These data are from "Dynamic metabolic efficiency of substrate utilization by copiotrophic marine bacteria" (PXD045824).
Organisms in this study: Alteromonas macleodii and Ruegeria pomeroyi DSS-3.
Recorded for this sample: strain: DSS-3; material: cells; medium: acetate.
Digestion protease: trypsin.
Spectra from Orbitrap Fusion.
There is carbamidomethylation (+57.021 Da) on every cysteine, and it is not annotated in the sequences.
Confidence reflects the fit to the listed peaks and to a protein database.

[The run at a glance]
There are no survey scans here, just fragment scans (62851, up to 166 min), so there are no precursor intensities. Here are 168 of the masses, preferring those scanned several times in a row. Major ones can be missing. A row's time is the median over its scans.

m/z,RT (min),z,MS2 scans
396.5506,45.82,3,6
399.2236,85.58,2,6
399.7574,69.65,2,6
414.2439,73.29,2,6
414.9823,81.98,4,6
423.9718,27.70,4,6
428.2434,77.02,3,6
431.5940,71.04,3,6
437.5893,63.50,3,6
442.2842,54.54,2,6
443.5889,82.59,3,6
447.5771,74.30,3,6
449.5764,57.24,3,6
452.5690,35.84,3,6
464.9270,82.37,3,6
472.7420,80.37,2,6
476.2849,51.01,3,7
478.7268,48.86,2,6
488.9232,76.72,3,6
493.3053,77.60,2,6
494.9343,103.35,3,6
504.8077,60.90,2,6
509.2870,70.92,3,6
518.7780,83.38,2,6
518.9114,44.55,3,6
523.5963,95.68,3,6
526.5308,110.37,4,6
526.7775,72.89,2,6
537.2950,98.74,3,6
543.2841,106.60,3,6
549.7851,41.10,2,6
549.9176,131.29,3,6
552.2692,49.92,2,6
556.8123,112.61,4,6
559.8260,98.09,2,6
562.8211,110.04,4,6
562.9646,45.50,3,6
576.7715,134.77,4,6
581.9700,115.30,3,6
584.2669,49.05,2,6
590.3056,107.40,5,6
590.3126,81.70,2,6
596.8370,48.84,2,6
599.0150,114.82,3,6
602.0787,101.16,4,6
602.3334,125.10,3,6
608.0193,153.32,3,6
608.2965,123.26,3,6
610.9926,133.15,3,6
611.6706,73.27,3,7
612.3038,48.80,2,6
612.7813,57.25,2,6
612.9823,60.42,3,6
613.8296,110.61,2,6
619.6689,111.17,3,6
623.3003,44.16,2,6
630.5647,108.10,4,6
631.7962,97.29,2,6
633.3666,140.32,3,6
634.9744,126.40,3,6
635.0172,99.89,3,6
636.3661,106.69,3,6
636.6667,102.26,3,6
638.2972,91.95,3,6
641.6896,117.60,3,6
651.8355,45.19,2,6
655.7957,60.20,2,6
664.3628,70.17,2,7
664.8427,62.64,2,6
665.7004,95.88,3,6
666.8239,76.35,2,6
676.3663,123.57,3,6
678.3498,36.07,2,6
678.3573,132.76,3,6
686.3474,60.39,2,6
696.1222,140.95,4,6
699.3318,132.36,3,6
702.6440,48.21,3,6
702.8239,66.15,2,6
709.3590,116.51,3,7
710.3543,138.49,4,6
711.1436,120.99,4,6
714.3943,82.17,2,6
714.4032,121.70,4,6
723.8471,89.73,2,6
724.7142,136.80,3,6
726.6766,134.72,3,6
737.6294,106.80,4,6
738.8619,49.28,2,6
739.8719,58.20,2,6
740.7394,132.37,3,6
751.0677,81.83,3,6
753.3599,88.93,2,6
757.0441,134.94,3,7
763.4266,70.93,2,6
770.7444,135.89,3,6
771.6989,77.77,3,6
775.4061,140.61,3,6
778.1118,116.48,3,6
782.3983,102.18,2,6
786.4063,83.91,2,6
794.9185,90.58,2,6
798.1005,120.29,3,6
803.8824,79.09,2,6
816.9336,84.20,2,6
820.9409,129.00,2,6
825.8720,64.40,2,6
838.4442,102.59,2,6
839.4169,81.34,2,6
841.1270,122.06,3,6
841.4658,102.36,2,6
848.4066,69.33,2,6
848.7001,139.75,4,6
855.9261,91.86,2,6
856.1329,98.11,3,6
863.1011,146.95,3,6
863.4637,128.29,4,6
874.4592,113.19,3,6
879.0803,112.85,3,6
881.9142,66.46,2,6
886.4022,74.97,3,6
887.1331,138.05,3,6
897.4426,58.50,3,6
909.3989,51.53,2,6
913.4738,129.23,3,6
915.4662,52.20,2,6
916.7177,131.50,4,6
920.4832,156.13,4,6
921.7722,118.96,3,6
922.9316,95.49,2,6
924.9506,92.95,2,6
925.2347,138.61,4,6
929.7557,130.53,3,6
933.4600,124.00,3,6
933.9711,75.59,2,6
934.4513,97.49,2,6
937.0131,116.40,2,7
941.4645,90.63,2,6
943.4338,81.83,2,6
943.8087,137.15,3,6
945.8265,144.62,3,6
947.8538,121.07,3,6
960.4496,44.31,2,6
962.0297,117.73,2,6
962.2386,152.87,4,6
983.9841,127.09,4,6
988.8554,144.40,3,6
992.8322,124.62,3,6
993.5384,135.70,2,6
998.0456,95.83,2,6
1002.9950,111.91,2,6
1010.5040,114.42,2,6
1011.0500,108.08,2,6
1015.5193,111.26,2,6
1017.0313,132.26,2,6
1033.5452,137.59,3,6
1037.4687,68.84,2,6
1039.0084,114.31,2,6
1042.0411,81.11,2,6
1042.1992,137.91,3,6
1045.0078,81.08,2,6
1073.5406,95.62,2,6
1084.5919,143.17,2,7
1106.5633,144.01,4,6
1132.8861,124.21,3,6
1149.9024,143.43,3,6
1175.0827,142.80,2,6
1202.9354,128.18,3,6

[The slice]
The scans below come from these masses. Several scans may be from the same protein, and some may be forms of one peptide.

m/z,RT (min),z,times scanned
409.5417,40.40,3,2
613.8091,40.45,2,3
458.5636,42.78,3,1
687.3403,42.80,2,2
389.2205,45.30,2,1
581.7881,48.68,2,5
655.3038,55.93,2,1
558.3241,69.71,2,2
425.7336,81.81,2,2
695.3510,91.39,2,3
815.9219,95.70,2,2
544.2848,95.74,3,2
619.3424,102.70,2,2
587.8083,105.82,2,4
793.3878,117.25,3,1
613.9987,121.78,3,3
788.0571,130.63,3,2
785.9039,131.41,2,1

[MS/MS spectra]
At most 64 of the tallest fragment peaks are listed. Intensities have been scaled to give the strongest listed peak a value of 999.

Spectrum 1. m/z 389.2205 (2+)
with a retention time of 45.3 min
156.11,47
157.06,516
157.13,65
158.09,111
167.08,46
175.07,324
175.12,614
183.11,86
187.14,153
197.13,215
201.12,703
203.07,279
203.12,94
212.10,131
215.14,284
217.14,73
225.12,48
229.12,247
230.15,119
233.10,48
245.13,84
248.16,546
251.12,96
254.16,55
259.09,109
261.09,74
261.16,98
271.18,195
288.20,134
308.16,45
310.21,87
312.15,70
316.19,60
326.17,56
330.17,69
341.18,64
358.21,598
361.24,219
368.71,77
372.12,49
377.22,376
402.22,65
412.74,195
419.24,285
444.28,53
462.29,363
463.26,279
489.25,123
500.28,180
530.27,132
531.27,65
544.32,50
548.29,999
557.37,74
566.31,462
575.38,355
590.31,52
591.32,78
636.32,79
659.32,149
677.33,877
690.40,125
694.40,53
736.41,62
Best candidate: SDLTLTK (confidence 99%)
Fragment assignments: a2 175.07, b2 203.07, y2-18 230.15, y2 248.16, internal DLT-18 312.15, internal TLT 316.19, internal DLT 330.17, y3 361.24, y4-18 444.28, y4 462.29, y5-18 557.37, y5 575.38, y6 690.40

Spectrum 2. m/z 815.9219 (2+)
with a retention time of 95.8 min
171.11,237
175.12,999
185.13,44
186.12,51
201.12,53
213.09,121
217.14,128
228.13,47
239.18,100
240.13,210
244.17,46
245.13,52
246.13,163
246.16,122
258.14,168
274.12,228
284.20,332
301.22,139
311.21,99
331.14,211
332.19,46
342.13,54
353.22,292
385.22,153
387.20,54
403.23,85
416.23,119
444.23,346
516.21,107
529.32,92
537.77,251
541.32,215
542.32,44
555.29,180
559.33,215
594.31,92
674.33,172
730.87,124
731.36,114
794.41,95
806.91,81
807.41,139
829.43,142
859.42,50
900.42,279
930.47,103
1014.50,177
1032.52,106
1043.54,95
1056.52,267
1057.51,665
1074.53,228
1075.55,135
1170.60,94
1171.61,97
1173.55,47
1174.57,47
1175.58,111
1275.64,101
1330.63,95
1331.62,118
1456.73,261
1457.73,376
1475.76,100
Best candidate: GLICLPMTADRIDR (confidence 99%)
Fragment assignments: b2 171.11, y1 175.12, internal IC-28 246.13, internal IC 274.12, b3 284.20, y3-18 385.22, internal LIC 387.20, y3 403.23, a4 416.23, b4 444.23, internal PMTAD 516.21, y9^2 537.77, y4-18 541.32, y4 559.33, y10^2 594.31, y11^2 674.33, y12^2 730.87, precursor-18^2 806.91, precursor-17^2 807.41, y9-18 1056.52, y9-17 1057.51, y9 1074.53, y10-17 1170.60, y10-17+i 1171.61, y11-17 1330.63, b13 1456.73, b13+i 1457.73

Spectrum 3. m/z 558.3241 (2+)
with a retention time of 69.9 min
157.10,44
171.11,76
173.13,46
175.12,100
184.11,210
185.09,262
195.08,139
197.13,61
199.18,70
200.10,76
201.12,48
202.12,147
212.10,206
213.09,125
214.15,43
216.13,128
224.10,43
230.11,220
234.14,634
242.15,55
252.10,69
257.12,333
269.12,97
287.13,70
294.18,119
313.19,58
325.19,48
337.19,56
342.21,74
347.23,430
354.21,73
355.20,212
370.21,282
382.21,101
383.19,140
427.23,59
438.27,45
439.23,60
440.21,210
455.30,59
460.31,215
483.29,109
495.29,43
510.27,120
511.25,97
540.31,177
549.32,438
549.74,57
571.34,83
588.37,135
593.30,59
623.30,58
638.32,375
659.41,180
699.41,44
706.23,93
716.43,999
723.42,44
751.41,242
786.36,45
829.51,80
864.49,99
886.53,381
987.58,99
Best candidate: QTGLGAQILSK (confidence 99%)
Fragment assignments: internal GL 171.11, internal LS-28 173.13, internal AQ 200.10, internal LS 201.12, a2 202.12, b2-18 212.10, b2-17 213.09, internal QI-28 214.15, y2-18 216.13, b2 230.11, y2 234.14, internal QI 242.15, internal GAQ 257.12, b3-18 269.12, b3 287.13, internal AQI 313.19, y3 347.23, internal LGAQ 370.21, b4-18 382.21, b4-17 383.19, b5-18 439.23, b5-17 440.21, y4 460.31, b6-18 510.27, b6-17 511.25, precursor-18^2 549.32, y5-17 571.34, y5 588.37, b7-18 638.32, y6 659.41, y7-17 699.41, y7 716.43, b8-18 751.41, y8 829.51, b9-18 864.49, y9 886.53, y10 987.58

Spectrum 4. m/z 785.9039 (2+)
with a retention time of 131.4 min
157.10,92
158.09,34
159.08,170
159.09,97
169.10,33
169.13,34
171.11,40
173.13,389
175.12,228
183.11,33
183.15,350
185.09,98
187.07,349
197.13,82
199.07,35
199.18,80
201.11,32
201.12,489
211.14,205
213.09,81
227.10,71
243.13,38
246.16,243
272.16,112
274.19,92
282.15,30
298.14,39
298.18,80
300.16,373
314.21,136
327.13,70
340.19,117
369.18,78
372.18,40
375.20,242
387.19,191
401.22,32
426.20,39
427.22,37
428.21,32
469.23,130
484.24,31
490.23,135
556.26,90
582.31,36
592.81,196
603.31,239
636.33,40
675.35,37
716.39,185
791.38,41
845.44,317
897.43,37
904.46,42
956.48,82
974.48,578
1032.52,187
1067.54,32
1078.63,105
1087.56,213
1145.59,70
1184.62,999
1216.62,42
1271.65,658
Best candidate: DAISPIEEIIDEAR (confidence 99%)
Fragment assignments: internal SP-28 157.10, y1-17 158.09, a2 159.08, internal IS-28 173.13, y1 175.12, internal IS-18 183.11, internal PI-28 183.15, internal SP 185.09, b2 187.07, internal IS 201.12, internal PI 211.14, internal IE 243.13, y2 246.16, a3 272.16, b3-18 282.15, internal ISP 298.18, b3 300.16, internal PIE 340.19, b4-18 369.18, internal IEE 372.18, y3 375.20, b4 387.19, internal SPIE 427.22, internal PIEE 469.23, b5 484.24, y4 490.23, internal PIEEI 582.31, y10^2 592.81, y5 603.31, y11^2 636.33, y6 716.39, y7 845.44, y8-18 956.48, y8 974.48, y9 1087.56, y10 1184.62, y11 1271.65

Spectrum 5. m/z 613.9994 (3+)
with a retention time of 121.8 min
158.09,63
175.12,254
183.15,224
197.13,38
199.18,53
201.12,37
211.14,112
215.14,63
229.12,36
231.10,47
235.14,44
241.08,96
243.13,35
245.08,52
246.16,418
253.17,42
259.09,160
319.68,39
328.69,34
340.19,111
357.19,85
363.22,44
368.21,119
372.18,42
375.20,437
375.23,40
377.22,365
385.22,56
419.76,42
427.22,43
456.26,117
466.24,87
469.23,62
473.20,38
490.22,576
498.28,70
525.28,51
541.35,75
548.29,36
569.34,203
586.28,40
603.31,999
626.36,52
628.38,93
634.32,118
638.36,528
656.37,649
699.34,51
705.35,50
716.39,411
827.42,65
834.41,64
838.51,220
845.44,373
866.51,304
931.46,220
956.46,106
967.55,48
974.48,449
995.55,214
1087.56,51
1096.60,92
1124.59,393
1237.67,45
Compared with scan 4, this peptide measures about 269.18 Da heavier. Recurring here: scan 4's y2, y3, y4, y5, y6, y7, y8 and y9. Moved by the same mass: scan 4's b2 to 456.26 (b4 here), b3 to 569.34 (b5 here), b4 to 656.37 (b6 here).
Best candidate: LRDAISPIEEIIDEAR (confidence 99%)
Fragment assignments: y1-17 158.09, y1 175.12, internal PI-28 183.15, internal IS 201.12, internal PI 211.14, internal IE-28 215.14, internal ID 229.12, internal EE-28 231.10, internal EE-18 241.08, internal IE 243.13, internal DE 245.08, y2 246.16, b2-17 253.17, internal EE 259.09, b6-18^2 319.68, b6^2 328.69, y3-18 357.19, b7-18^2 368.21, internal IEE 372.18, y3 375.20, b7^2 377.22, b3 385.22, internal SPIE 427.22, b4 456.26, internal PIEE 469.23, y4-17 473.20, y4 490.22, b9^2 498.28, a5 541.35, b5 569.34, y5-17 586.28, y5 603.31, a6 628.38, b6-18 638.36, b6 656.37, y6 716.39, y7-18 827.42, a8 838.51, y7 845.44, b8 866.51, y8-18 956.46, a9 967.55, y8 974.48, b9 995.55, y9 1087.56, a10 1096.60, b10 1124.59, b11 1237.67

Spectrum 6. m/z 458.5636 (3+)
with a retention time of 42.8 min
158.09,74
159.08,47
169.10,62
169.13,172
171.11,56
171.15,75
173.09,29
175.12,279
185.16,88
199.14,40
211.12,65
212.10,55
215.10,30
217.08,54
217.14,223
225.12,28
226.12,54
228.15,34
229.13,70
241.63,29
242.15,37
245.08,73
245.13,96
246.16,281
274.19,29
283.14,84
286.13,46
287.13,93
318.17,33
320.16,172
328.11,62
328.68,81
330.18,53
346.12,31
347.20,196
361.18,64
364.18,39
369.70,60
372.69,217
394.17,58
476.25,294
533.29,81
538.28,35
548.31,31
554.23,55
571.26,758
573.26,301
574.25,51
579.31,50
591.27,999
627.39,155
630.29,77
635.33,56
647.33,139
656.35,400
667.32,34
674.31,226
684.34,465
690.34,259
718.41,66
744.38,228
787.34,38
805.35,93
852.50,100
Best candidate: ARNDNLVDETAR (confidence 99%)
Fragment assignments: y1-17 158.09, internal TA 173.09, y1 175.12, b2-17 211.12, internal VD 215.10, internal DE-28 217.08, b2 228.15, y2-17 229.13, internal DE 245.08, y2 246.16, b5^2 286.13, y5-18^2 287.13, internal DET-18 328.11, y3-17 330.18, internal DET 346.12, y3 347.20, y4 476.25, b5-17 554.23, b5 571.26, y5-18 573.26, y5-17 574.25, y5 591.27, a6 656.35, b6-17 667.32, b6 684.34, y6 690.34

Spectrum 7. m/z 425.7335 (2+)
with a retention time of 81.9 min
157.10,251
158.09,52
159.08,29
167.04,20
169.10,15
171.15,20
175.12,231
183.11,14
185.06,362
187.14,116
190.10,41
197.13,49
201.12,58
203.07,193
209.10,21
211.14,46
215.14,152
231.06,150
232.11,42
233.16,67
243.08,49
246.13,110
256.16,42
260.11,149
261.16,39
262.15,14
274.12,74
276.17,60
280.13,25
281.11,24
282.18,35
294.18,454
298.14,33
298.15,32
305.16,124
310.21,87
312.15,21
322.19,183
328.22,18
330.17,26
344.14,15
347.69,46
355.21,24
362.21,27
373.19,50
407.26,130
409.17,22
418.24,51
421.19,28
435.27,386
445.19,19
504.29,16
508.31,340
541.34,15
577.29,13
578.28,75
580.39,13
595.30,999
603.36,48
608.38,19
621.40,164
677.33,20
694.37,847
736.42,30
Best candidate: GVVCLFR (confidence 99%)
Fragment assignments: b2 157.10, y1-17 158.09, y1 175.12, internal VC-28 232.11, internal LF-28 233.16, internal CL-28 246.13, b3 256.16, internal VC 260.11, internal LF 261.16, internal CL 274.12, y2-17 305.16, y2 322.19, y5^2 347.69, internal VCL 373.19, y3-17 418.24, internal CLF 421.19, y3 435.27, y4-18 577.29, y4-17 578.28, y4 595.30, y5 694.37

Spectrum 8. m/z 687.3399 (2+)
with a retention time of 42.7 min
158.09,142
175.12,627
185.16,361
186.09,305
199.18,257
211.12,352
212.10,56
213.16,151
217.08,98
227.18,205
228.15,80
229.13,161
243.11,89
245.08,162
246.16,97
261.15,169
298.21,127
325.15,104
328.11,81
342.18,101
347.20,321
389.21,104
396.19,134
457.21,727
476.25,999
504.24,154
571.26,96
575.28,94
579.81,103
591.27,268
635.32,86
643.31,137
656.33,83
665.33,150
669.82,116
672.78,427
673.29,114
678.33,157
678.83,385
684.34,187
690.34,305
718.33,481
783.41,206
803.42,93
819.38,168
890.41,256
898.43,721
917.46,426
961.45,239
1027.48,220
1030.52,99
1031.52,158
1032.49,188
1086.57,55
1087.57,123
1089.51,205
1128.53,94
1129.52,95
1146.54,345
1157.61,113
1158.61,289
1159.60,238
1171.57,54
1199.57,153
Same neutral mass as scan 6, in a different charge state and at about the same time. The peaks in common include scan 6's b5, b6, y1, y2, y3, y4, y5 and y6.
Best candidate: ARNDNLVDETAR (confidence 99%)
Fragment assignments: y1-17 158.09, y1 175.12, internal LV-28 185.16, b2-17 211.12, internal LV 213.16, internal DE-28 217.08, b2 228.15, y2-17 229.13, internal DE 245.08, y2 246.16, b3 342.18, y3 347.20, b4 457.21, y4 476.25, b5 571.26, y5 591.27, y11-17^2 643.31, precursor-18^2 678.33, precursor-17^2 678.83, b6 684.34, y6 690.34, b7 783.41, y7 803.42, b8 898.43, y8 917.46, b9 1027.48, y9 1032.49, b10 1128.53, y10-17 1129.52, y10 1146.54, a11 1171.57, b11 1199.57

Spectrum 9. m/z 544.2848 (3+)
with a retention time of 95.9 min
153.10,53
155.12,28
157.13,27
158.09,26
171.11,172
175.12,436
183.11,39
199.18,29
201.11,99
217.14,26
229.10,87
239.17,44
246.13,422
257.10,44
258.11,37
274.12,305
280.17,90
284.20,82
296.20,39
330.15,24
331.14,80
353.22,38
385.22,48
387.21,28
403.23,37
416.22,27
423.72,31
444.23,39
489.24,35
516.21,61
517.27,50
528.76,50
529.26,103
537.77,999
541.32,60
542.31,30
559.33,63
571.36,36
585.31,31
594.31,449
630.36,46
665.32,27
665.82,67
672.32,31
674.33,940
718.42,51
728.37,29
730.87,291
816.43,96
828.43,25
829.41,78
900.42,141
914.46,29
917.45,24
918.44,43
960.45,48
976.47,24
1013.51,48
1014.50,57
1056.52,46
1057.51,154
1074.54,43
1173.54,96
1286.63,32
Same neutral mass as scan 2, in a different charge state and at about the same time. Shared peaks include that scan's y1, y3, y4, y9, y9^2, y10^2, y11^2 and y12^2.
Best candidate: GLICLPMTADRIDR (confidence 99%)
Fragment assignments: b2-18 153.10, y1-17 158.09, b2 171.11, y1 175.12, internal PM-28 201.11, internal PM 229.10, internal IC-28 246.13, internal IC 274.12, y4^2 280.17, b3 284.20, internal PMT 330.15, y3-18 385.22, internal LIC 387.21, y3 403.23, y7^2 423.72, b4 444.23, y8^2 489.24, internal PMTAD 516.21, y9-18^2 528.76, y9-17^2 529.26, y9^2 537.77, y4-18 541.32, y4 559.33, y10-18^2 585.31, y10^2 594.31, y11-18^2 665.32, y11-17^2 665.82, y11^2 674.33, y6-17 728.37, y12^2 730.87, y7-18 828.43, y7-17 829.41, y8-17 960.45, y9-18 1056.52, y9-17 1057.51, y9 1074.54

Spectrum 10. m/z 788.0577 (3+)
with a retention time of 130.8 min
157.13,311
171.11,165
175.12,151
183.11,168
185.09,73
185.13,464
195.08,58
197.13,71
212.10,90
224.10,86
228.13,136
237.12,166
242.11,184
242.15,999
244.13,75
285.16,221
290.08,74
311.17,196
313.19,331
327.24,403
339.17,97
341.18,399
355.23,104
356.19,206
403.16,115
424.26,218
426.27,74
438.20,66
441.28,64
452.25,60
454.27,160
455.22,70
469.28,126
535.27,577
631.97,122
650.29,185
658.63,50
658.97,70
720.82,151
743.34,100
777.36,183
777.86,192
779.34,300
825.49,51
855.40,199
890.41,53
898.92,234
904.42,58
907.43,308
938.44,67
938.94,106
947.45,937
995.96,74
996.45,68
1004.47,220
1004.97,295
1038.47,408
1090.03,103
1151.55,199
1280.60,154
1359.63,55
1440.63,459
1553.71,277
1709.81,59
Best candidate: LAGLNPSGVICEIMKEDGTMAR (confidence 99%)
Fragment assignments: a2 157.13, internal GL 171.11, y1 175.12, internal PS 185.09, b2 185.13, internal NP 212.10, internal PSG-18 224.10, internal LN 228.13, internal PSG 242.11, b3 242.15, internal SGV 244.13, internal GLN 285.16, internal CE 290.08, a4 327.24, internal PSGV 341.18, b4 355.23, internal AGLN 356.19, internal ICE 403.16, a5 441.28, b5-17 452.25, internal PSGVI 454.27, b5 469.28, y5 535.27, y6 650.29, y12^2 720.82, y13^2 777.36, y13^2+i 777.86, y7 779.34, y15^2 855.40, y16^2 898.92, y8 907.43, y17-18^2 938.44, y17-17^2 938.94, y17^2 947.45, y18-17^2 995.96, y18^2 1004.47, y18^2+i 1004.97, y9 1038.47, y10 1151.55, y11 1280.60, y12 1440.63, y13 1553.71, y15 1709.81

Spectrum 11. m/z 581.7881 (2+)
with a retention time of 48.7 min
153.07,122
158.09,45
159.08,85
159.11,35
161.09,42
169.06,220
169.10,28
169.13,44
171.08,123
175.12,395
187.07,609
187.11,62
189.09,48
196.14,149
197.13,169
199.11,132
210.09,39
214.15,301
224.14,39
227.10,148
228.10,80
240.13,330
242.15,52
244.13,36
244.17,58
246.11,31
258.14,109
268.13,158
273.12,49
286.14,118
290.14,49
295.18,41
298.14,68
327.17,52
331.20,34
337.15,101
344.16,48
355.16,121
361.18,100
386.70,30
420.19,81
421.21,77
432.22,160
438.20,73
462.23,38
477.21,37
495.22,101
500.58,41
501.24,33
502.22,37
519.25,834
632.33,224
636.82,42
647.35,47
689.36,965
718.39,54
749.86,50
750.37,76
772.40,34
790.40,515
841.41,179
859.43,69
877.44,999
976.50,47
Best candidate: EGVSTGISAADR (confidence 99%)
Fragment assignments: y1-17 158.09, a2 159.08, internal VS-28 159.11, internal ST-28 161.09, b2-18 169.06, internal VS-18 169.10, internal ST-18 171.08, y1 175.12, b2 187.07, internal VS 187.11, internal ST 189.09, internal STG-18 228.10, internal GVS 244.13, internal STG 246.11, a3 258.14, b3-18 268.13, y2-17 273.12, b3 286.14, y2 290.14, y3-17 344.16, b4-18 355.16, y3 361.18, y8-18^2 386.70, y4 432.22, y5-18 501.24, y5-17 502.22, y5 519.25, y6 632.33, y7 689.36, y8-18 772.40, y8 790.40, y9-18 859.43, y9 877.44, y10 976.50

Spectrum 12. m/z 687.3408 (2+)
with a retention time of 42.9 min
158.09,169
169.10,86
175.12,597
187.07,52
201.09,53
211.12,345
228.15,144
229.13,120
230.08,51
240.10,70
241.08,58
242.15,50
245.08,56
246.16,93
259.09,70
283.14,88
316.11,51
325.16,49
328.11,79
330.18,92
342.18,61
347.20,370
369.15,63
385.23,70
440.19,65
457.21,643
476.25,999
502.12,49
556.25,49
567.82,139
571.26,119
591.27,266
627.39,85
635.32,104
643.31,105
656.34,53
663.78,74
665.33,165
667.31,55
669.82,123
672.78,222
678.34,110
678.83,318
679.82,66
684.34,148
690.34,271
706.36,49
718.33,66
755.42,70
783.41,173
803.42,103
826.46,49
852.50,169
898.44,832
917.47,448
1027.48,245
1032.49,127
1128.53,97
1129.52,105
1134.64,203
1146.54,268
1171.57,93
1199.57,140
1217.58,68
Same precursor as scan 8 and at about the same time. The peaks in common include that scan's y3, y4, y5, y6, y7, y8, y9 and y10.
Best candidate: ARNDNLVDETAR (confidence 99%)
Fragment assignments: y1-17 158.09, y1 175.12, b2-17 211.12, b2 228.15, y2-17 229.13, internal ND 230.08, internal DE 245.08, y2 246.16, b3-17 325.16, y3-17 330.18, b3 342.18, y3 347.20, b4-17 440.19, b4 457.21, y4 476.25, b10-17^2 556.25, b5 571.26, y5 591.27, y11-17^2 643.31, a6 656.34, b6-17 667.31, precursor-18^2 678.34, precursor-17^2 678.83, b6 684.34, y6 690.34, a7 755.42, b7 783.41, y7 803.42, b8 898.44, y8 917.47, b9 1027.48, y9 1032.49, b10 1128.53, y10-17 1129.52, y10 1146.54, a11 1171.57, b11 1199.57

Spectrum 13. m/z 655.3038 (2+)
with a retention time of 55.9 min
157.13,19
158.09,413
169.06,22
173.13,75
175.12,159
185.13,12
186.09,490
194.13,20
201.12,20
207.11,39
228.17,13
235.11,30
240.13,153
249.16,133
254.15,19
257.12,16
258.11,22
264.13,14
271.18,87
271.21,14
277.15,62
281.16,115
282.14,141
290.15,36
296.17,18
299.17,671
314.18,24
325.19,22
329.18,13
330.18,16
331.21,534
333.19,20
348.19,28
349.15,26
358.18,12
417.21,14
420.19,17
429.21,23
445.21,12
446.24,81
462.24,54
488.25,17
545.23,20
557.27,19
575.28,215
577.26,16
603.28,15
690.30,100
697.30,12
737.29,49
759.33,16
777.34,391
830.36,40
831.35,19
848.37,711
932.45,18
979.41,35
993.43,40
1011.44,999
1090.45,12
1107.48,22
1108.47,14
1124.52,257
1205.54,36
Best candidate: NALYASDEDGVR (confidence 99%)
Fragment assignments: internal AL-28 157.13, a2 158.09, b2-17 169.06, y1 175.12, internal AL 185.13, b2 186.09, internal YA-28 207.11, internal YA 235.11, internal LY-28 249.16, a3 271.18, internal LY 277.15, b3-18 281.16, b3-17 282.14, b3 299.17, y3-17 314.18, y3 331.21, internal ALY 348.19, y4-17 429.21, b4-17 445.21, y4 446.24, b4 462.24, y5-18 557.27, y5 575.28, y6 690.30, y7-18 759.33, y7 777.34, y8-18 830.36, y8-17 831.35, y8 848.37, y9-18 993.43, y9 1011.44, y10-17 1107.48, y10 1124.52
Another precursor seems to contribute: SLQEICDEGTR (2+, m/z 654.30): b2 201.12, b3 329.18, y3 333.19, y5 577.26, y6 737.29, y8 979.41

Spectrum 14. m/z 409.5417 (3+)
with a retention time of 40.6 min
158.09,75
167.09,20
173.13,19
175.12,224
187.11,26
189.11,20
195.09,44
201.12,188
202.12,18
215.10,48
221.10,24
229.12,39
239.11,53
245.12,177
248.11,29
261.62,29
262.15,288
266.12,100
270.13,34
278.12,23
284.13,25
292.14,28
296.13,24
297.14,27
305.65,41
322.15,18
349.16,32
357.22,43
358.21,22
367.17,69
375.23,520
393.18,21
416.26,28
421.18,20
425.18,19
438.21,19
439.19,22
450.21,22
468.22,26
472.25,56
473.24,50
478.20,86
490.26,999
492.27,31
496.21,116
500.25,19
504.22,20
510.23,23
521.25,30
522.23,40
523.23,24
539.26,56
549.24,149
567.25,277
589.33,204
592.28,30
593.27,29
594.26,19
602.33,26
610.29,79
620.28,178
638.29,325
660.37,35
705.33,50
Best candidate: AGHTEAAVDISR (confidence 99%)
Fragment assignments: y1-17 158.09, internal GH-28 167.09, internal IS-28 173.13, y1 175.12, internal VD-28 187.11, internal GH 195.09, internal IS 201.12, internal VD 215.10, internal HT-18 221.10, internal DI 229.12, internal HT 239.11, y2-17 245.12, b3-18 248.11, y2 262.15, b3 266.12, internal GHT-18 278.12, b6^2 284.13, internal GHT 296.13, b4-18 349.16, y3-18 357.22, y3-17 358.21, b4 367.17, y3 375.23, internal GHTE 425.18, internal HTEA 439.19, a5 468.22, y4-18 472.25, y4-17 473.24, b5-18 478.20, y4 490.26, b5 496.21, a6 539.26, b6-18 549.24, b6 567.25, y5 589.33, a7 610.29, b7-18 620.28, b7 638.29, y6 660.37

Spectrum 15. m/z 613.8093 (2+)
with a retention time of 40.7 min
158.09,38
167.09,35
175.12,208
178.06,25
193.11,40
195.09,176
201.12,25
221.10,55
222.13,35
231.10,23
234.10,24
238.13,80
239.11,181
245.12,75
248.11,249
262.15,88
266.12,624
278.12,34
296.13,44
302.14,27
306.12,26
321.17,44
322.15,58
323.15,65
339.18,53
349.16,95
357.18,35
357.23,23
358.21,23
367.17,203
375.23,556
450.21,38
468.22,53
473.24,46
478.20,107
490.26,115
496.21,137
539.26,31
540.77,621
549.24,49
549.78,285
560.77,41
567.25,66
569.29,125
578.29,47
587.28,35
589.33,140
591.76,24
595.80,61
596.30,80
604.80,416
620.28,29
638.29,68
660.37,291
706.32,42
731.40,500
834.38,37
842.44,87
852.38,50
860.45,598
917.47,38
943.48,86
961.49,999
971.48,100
The same neutral mass as scan 14, at another charge and at about the same time. The peaks in common include scan 14's b6, b7, y1, y2, y3, y4, y5 and y6.
Best candidate: AGHTEAAVDISR (confidence 99%)
Fragment assignments: y1-17 158.09, internal GH-28 167.09, y1 175.12, internal GH 195.09, internal IS 201.12, internal HT-18 221.10, internal TE 231.10, a3 238.13, internal HT 239.11, y2-17 245.12, b3-18 248.11, y2 262.15, b3 266.12, internal GHT-18 278.12, internal GHT 296.13, internal TEA 302.14, a4 339.18, b4-18 349.16, internal AAVD 357.18, y3-18 357.23, y3-17 358.21, b4 367.17, y3 375.23, a5 468.22, y4-17 473.24, b5-18 478.20, y4 490.26, b5 496.21, y10-18^2 540.77, b6-18 549.24, y10^2 549.78, b6 567.25, y11-18^2 569.29, y11^2 578.29, y5 589.33, precursor-18^2 604.80, b7-18 620.28, b7 638.29, y6 660.37, y7 731.40, b9-18 834.38, y8-18 842.44, b9 852.38, y8 860.45, y9-18 943.48, y9 961.49

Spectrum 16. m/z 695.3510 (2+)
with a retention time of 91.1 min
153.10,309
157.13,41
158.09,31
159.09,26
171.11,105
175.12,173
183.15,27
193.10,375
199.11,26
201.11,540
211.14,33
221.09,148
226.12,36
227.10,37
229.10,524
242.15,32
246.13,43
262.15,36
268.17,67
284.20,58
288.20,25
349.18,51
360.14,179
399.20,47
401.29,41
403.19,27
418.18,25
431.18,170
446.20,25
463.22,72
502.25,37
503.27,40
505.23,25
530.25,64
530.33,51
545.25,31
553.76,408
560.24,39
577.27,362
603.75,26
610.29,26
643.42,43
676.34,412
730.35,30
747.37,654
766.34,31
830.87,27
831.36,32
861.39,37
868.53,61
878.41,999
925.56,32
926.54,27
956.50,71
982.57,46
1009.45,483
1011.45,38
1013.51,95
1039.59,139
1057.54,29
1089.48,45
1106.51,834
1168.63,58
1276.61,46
Best candidate: LGLPMMAVNNSSR (confidence 99%)
Fragment assignments: b2-18 153.10, y1-17 158.09, b2 171.11, y1 175.12, internal LP-28 183.15, internal PM-28 201.11, internal LP 211.14, internal PM 229.10, y2 262.15, internal GLP 268.17, b3 284.20, y3 349.18, internal PMM 360.14, internal GLPM 399.20, internal PMMA 431.18, y4-17 446.20, y4 463.22, y9^2 505.23, internal PMMAV 530.25, y10-17^2 545.25, y10^2 553.76, y5-17 560.24, y5 577.27, y11^2 610.29, y6 676.34, y7-17 730.35, y7 747.37, y8-17 861.39, y8 878.41, y9 1009.45, y10-17 1089.48, y10 1106.51, y12 1276.61

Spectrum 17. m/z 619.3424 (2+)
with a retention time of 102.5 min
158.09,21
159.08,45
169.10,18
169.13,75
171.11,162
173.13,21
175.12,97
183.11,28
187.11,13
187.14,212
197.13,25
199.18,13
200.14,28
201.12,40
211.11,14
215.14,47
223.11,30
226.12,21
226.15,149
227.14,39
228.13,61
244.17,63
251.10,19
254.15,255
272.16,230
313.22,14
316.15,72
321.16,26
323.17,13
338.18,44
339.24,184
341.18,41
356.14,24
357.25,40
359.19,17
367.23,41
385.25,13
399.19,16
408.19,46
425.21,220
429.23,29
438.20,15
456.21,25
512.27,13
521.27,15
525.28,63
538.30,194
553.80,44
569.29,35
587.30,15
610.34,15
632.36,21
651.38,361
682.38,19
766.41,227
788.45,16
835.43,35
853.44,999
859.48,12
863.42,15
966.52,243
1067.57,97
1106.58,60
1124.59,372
Best candidate: IGTISDLISYR (confidence 99%)
Fragment assignments: y1-17 158.09, internal GT 159.08, b2 171.11, internal IS-28 173.13, y1 175.12, internal IS-18 183.11, internal TI-28 187.14, internal TI-18 197.13, internal IS 201.12, internal TI 215.14, internal SY-28 223.11, a3 244.17, internal SY 251.10, b3-18 254.15, b3 272.16, internal ISD 316.15, y2-17 321.16, y2 338.18, internal GTIS 359.19, b4-18 367.23, y3-17 408.19, y3 425.21, internal ISDL 429.23, y4-17 521.27, y9-18^2 525.28, y4 538.30, y10-18^2 553.80, b6-18 569.29, b6 587.30, precursor-18^2 610.34, y5 651.38, b7-18 682.38, y6 766.41, y7-18 835.43, y7 853.44, y8 966.52, y9 1067.57, y10-18 1106.58, y10 1124.59

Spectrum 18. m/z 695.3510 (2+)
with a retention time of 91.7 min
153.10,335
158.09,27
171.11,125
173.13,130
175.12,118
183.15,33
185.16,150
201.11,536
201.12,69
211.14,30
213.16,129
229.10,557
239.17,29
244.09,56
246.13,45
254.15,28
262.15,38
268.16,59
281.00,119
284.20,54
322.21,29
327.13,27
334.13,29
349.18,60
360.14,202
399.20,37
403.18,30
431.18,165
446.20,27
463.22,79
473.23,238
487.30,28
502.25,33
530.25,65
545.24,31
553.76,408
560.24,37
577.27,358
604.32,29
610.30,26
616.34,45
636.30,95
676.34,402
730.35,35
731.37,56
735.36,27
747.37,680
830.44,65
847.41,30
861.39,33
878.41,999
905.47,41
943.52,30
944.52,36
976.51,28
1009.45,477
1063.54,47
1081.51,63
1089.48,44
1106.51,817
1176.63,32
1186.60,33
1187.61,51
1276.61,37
The same precursor as scan 16. Recurring here: that scan's y6, y7, y8, y9, y10, y10^2, y11^2 and y12.
Best candidate: LGLPMMAVNNSSR (confidence 99%)
Fragment assignments: b2-18 153.10, y1-17 158.09, b2 171.11, y1 175.12, internal LP-28 183.15, internal PM-28 201.11, internal LP 211.14, internal PM 229.10, y2 262.15, internal GLP 268.16, b3 284.20, internal MMA 334.13, y3 349.18, internal PMM 360.14, internal GLPM 399.20, internal PMMA 431.18, y4-17 446.20, y4 463.22, internal PMMAV 530.25, y10-17^2 545.24, y10^2 553.76, y5-17 560.24, y5 577.27, y11^2 610.30, y6 676.34, y7-17 730.35, y7 747.37, y8-17 861.39, y8 878.41, y9 1009.45, y10-17 1089.48, y10 1106.51, y12 1276.61
Another precursor seems to contribute: TVDQLVDEGLAAR (2+, m/z 693.86): b2 201.12, y5 487.30, y6 616.34, y7 731.37, y8 830.44, y9 943.52, y11 1186.60

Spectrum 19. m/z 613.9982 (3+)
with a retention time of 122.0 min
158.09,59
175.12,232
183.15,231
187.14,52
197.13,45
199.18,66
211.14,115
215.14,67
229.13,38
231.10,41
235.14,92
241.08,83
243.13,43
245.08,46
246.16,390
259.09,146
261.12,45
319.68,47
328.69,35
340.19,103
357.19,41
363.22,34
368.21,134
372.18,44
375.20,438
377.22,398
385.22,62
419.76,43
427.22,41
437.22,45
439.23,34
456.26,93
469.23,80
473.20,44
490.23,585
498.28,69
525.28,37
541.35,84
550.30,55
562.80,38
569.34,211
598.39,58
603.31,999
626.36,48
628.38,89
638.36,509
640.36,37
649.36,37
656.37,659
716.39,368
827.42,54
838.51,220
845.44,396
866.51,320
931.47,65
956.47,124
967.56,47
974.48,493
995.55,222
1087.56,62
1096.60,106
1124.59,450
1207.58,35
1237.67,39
Same precursor as scan 5 and at about the same time. Shared peaks include scan 5's y2, y3, y4, y5, y6, y7, y8 and y9.
Best candidate: LRDAISPIEEIIDEAR (confidence 99%)
Fragment assignments: y1-17 158.09, y1 175.12, internal PI-28 183.15, internal PI 211.14, internal IE-28 215.14, y2-17 229.13, internal EE-28 231.10, internal EE-18 241.08, internal IE 243.13, internal DE 245.08, y2 246.16, internal EE 259.09, b6-18^2 319.68, b6^2 328.69, y3-18 357.19, b7-18^2 368.21, internal IEE 372.18, y3 375.20, b7^2 377.22, b3 385.22, internal SPIE 427.22, b4-17 439.23, b4 456.26, internal PIEE 469.23, y4-17 473.20, y4 490.23, b9^2 498.28, a5 541.35, b10^2 562.80, b5 569.34, y5 603.31, a6 628.38, b6-18 638.36, b6 656.37, y6 716.39, y7-18 827.42, a8 838.51, y7 845.44, b8 866.51, y8-18 956.47, a9 967.56, y8 974.48, b9 995.55, y9 1087.56, a10 1096.60, b10 1124.59, b11 1237.67

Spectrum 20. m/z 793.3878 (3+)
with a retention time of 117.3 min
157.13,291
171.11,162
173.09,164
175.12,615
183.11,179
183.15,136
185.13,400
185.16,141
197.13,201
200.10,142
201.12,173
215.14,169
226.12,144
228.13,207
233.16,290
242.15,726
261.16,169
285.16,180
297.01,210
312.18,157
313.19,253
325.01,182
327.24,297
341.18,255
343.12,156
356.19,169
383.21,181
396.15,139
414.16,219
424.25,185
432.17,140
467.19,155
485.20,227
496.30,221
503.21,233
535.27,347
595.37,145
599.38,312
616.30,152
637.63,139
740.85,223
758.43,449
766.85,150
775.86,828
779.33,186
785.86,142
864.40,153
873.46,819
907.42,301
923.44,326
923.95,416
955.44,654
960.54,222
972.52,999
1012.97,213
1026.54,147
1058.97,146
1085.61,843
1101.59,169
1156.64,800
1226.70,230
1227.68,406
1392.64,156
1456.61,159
Compared with scan 10, this peptide measures about 15.99 Da heavier. The peaks in common include scan 10's b2, b3, y1, y5, y7 and y8. Shifted by that mass, divided by the ion's charge: that scan's y12 to 1456.61, y17^2 to 955.44.
Best candidate: LAGLNPSGVICEIM(ox)KEDGTMAR (confidence 90%)
Fragment assignments: a2 157.13, y1 175.12, b2 185.13, b3 242.15, internal GLN 285.16, internal PSGV 341.18, internal AGLN 356.19, y5 535.27, y7 779.33, y8 907.42, y17-64^2 923.44, y17-64^2+i 923.95, y17^2 955.44, y12 1456.61

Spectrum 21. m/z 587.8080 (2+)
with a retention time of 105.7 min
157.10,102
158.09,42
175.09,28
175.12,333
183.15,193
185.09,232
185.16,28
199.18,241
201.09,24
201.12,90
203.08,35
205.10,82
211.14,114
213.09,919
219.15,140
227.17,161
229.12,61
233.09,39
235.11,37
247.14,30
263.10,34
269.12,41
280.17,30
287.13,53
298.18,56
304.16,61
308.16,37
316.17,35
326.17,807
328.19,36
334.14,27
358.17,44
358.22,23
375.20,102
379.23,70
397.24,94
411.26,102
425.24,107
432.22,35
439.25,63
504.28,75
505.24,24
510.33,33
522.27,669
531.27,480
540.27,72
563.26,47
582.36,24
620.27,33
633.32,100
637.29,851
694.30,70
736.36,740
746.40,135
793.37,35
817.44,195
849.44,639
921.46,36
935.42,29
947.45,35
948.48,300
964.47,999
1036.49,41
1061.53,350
Best candidate: LPDLVDFAER (confidence 99%)
Fragment assignments: y1-17 158.09, y1 175.12, a2 183.15, internal PD-28 185.09, internal AE 201.09, internal DL-28 201.12, b2 211.14, internal PD 213.09, internal DL 229.12, internal DF-28 235.11, internal DF 263.10, y2-17 287.13, a3 298.18, y2 304.16, b3-18 308.16, b3 326.17, internal DLV 328.19, internal DFA 334.14, y3-17 358.17, y3 375.20, a4 411.26, internal PDLV 425.24, b4 439.25, y4-17 505.24, y4 522.27, y9^2 531.27, internal PDLVD 540.27, y5-17 620.27, y5 637.29, y6 736.36, y7 849.44, y8-17 947.45, y8 964.47, y9 1061.53

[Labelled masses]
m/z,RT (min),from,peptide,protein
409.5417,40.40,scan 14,AGHTEAAVDISR,ribB
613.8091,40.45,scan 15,AGHTEAAVDISR,ribB
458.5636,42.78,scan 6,ARNDNLVDETAR,ribB
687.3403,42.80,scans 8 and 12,ARNDNLVDETAR,ribB
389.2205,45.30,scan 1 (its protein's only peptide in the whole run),SDLTLTK,Uncharacterized protein (Q5LLV8) (rests on one peptide)
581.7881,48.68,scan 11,EGVSTGISAADR,ribB
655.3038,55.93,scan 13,NALYASDEDGVR,ribB
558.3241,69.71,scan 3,QTGLGAQILSK,ribB
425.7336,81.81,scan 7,GVVCLFR,ribB
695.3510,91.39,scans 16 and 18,LGLPMMAVNNSSR,ribB
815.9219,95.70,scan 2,GLICLPMTADRIDR,ribB
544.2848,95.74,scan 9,GLICLPMTADRIDR,ribB
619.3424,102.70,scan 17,IGTISDLISYR,ribB
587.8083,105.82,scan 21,LPDLVDFAER,ribB
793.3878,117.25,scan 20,LAGLNPSGVICEIM(ox)KEDGTMAR,ribB
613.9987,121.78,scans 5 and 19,LRDAISPIEEIIDEAR,ribB
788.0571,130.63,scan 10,LAGLNPSGVICEIMKEDGTMAR,ribB
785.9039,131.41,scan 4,DAISPIEEIIDEAR,ribB

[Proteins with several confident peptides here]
- Scans 2, 3, 4, 5, 6, 7, 8, 9, 10, 11, 12, 13, 14, 15, 16, 17, 18, 19, 20 and 21: 13 peptides of 3,4-dihydroxy-2-butanone 4-phosphate synthase (ribB, Q5LSK6). These scans cover residues 13-28, 68-94, 107-118, 155-198, 203-225, 301-307, 311-322 and 326-336 of its 373 residues.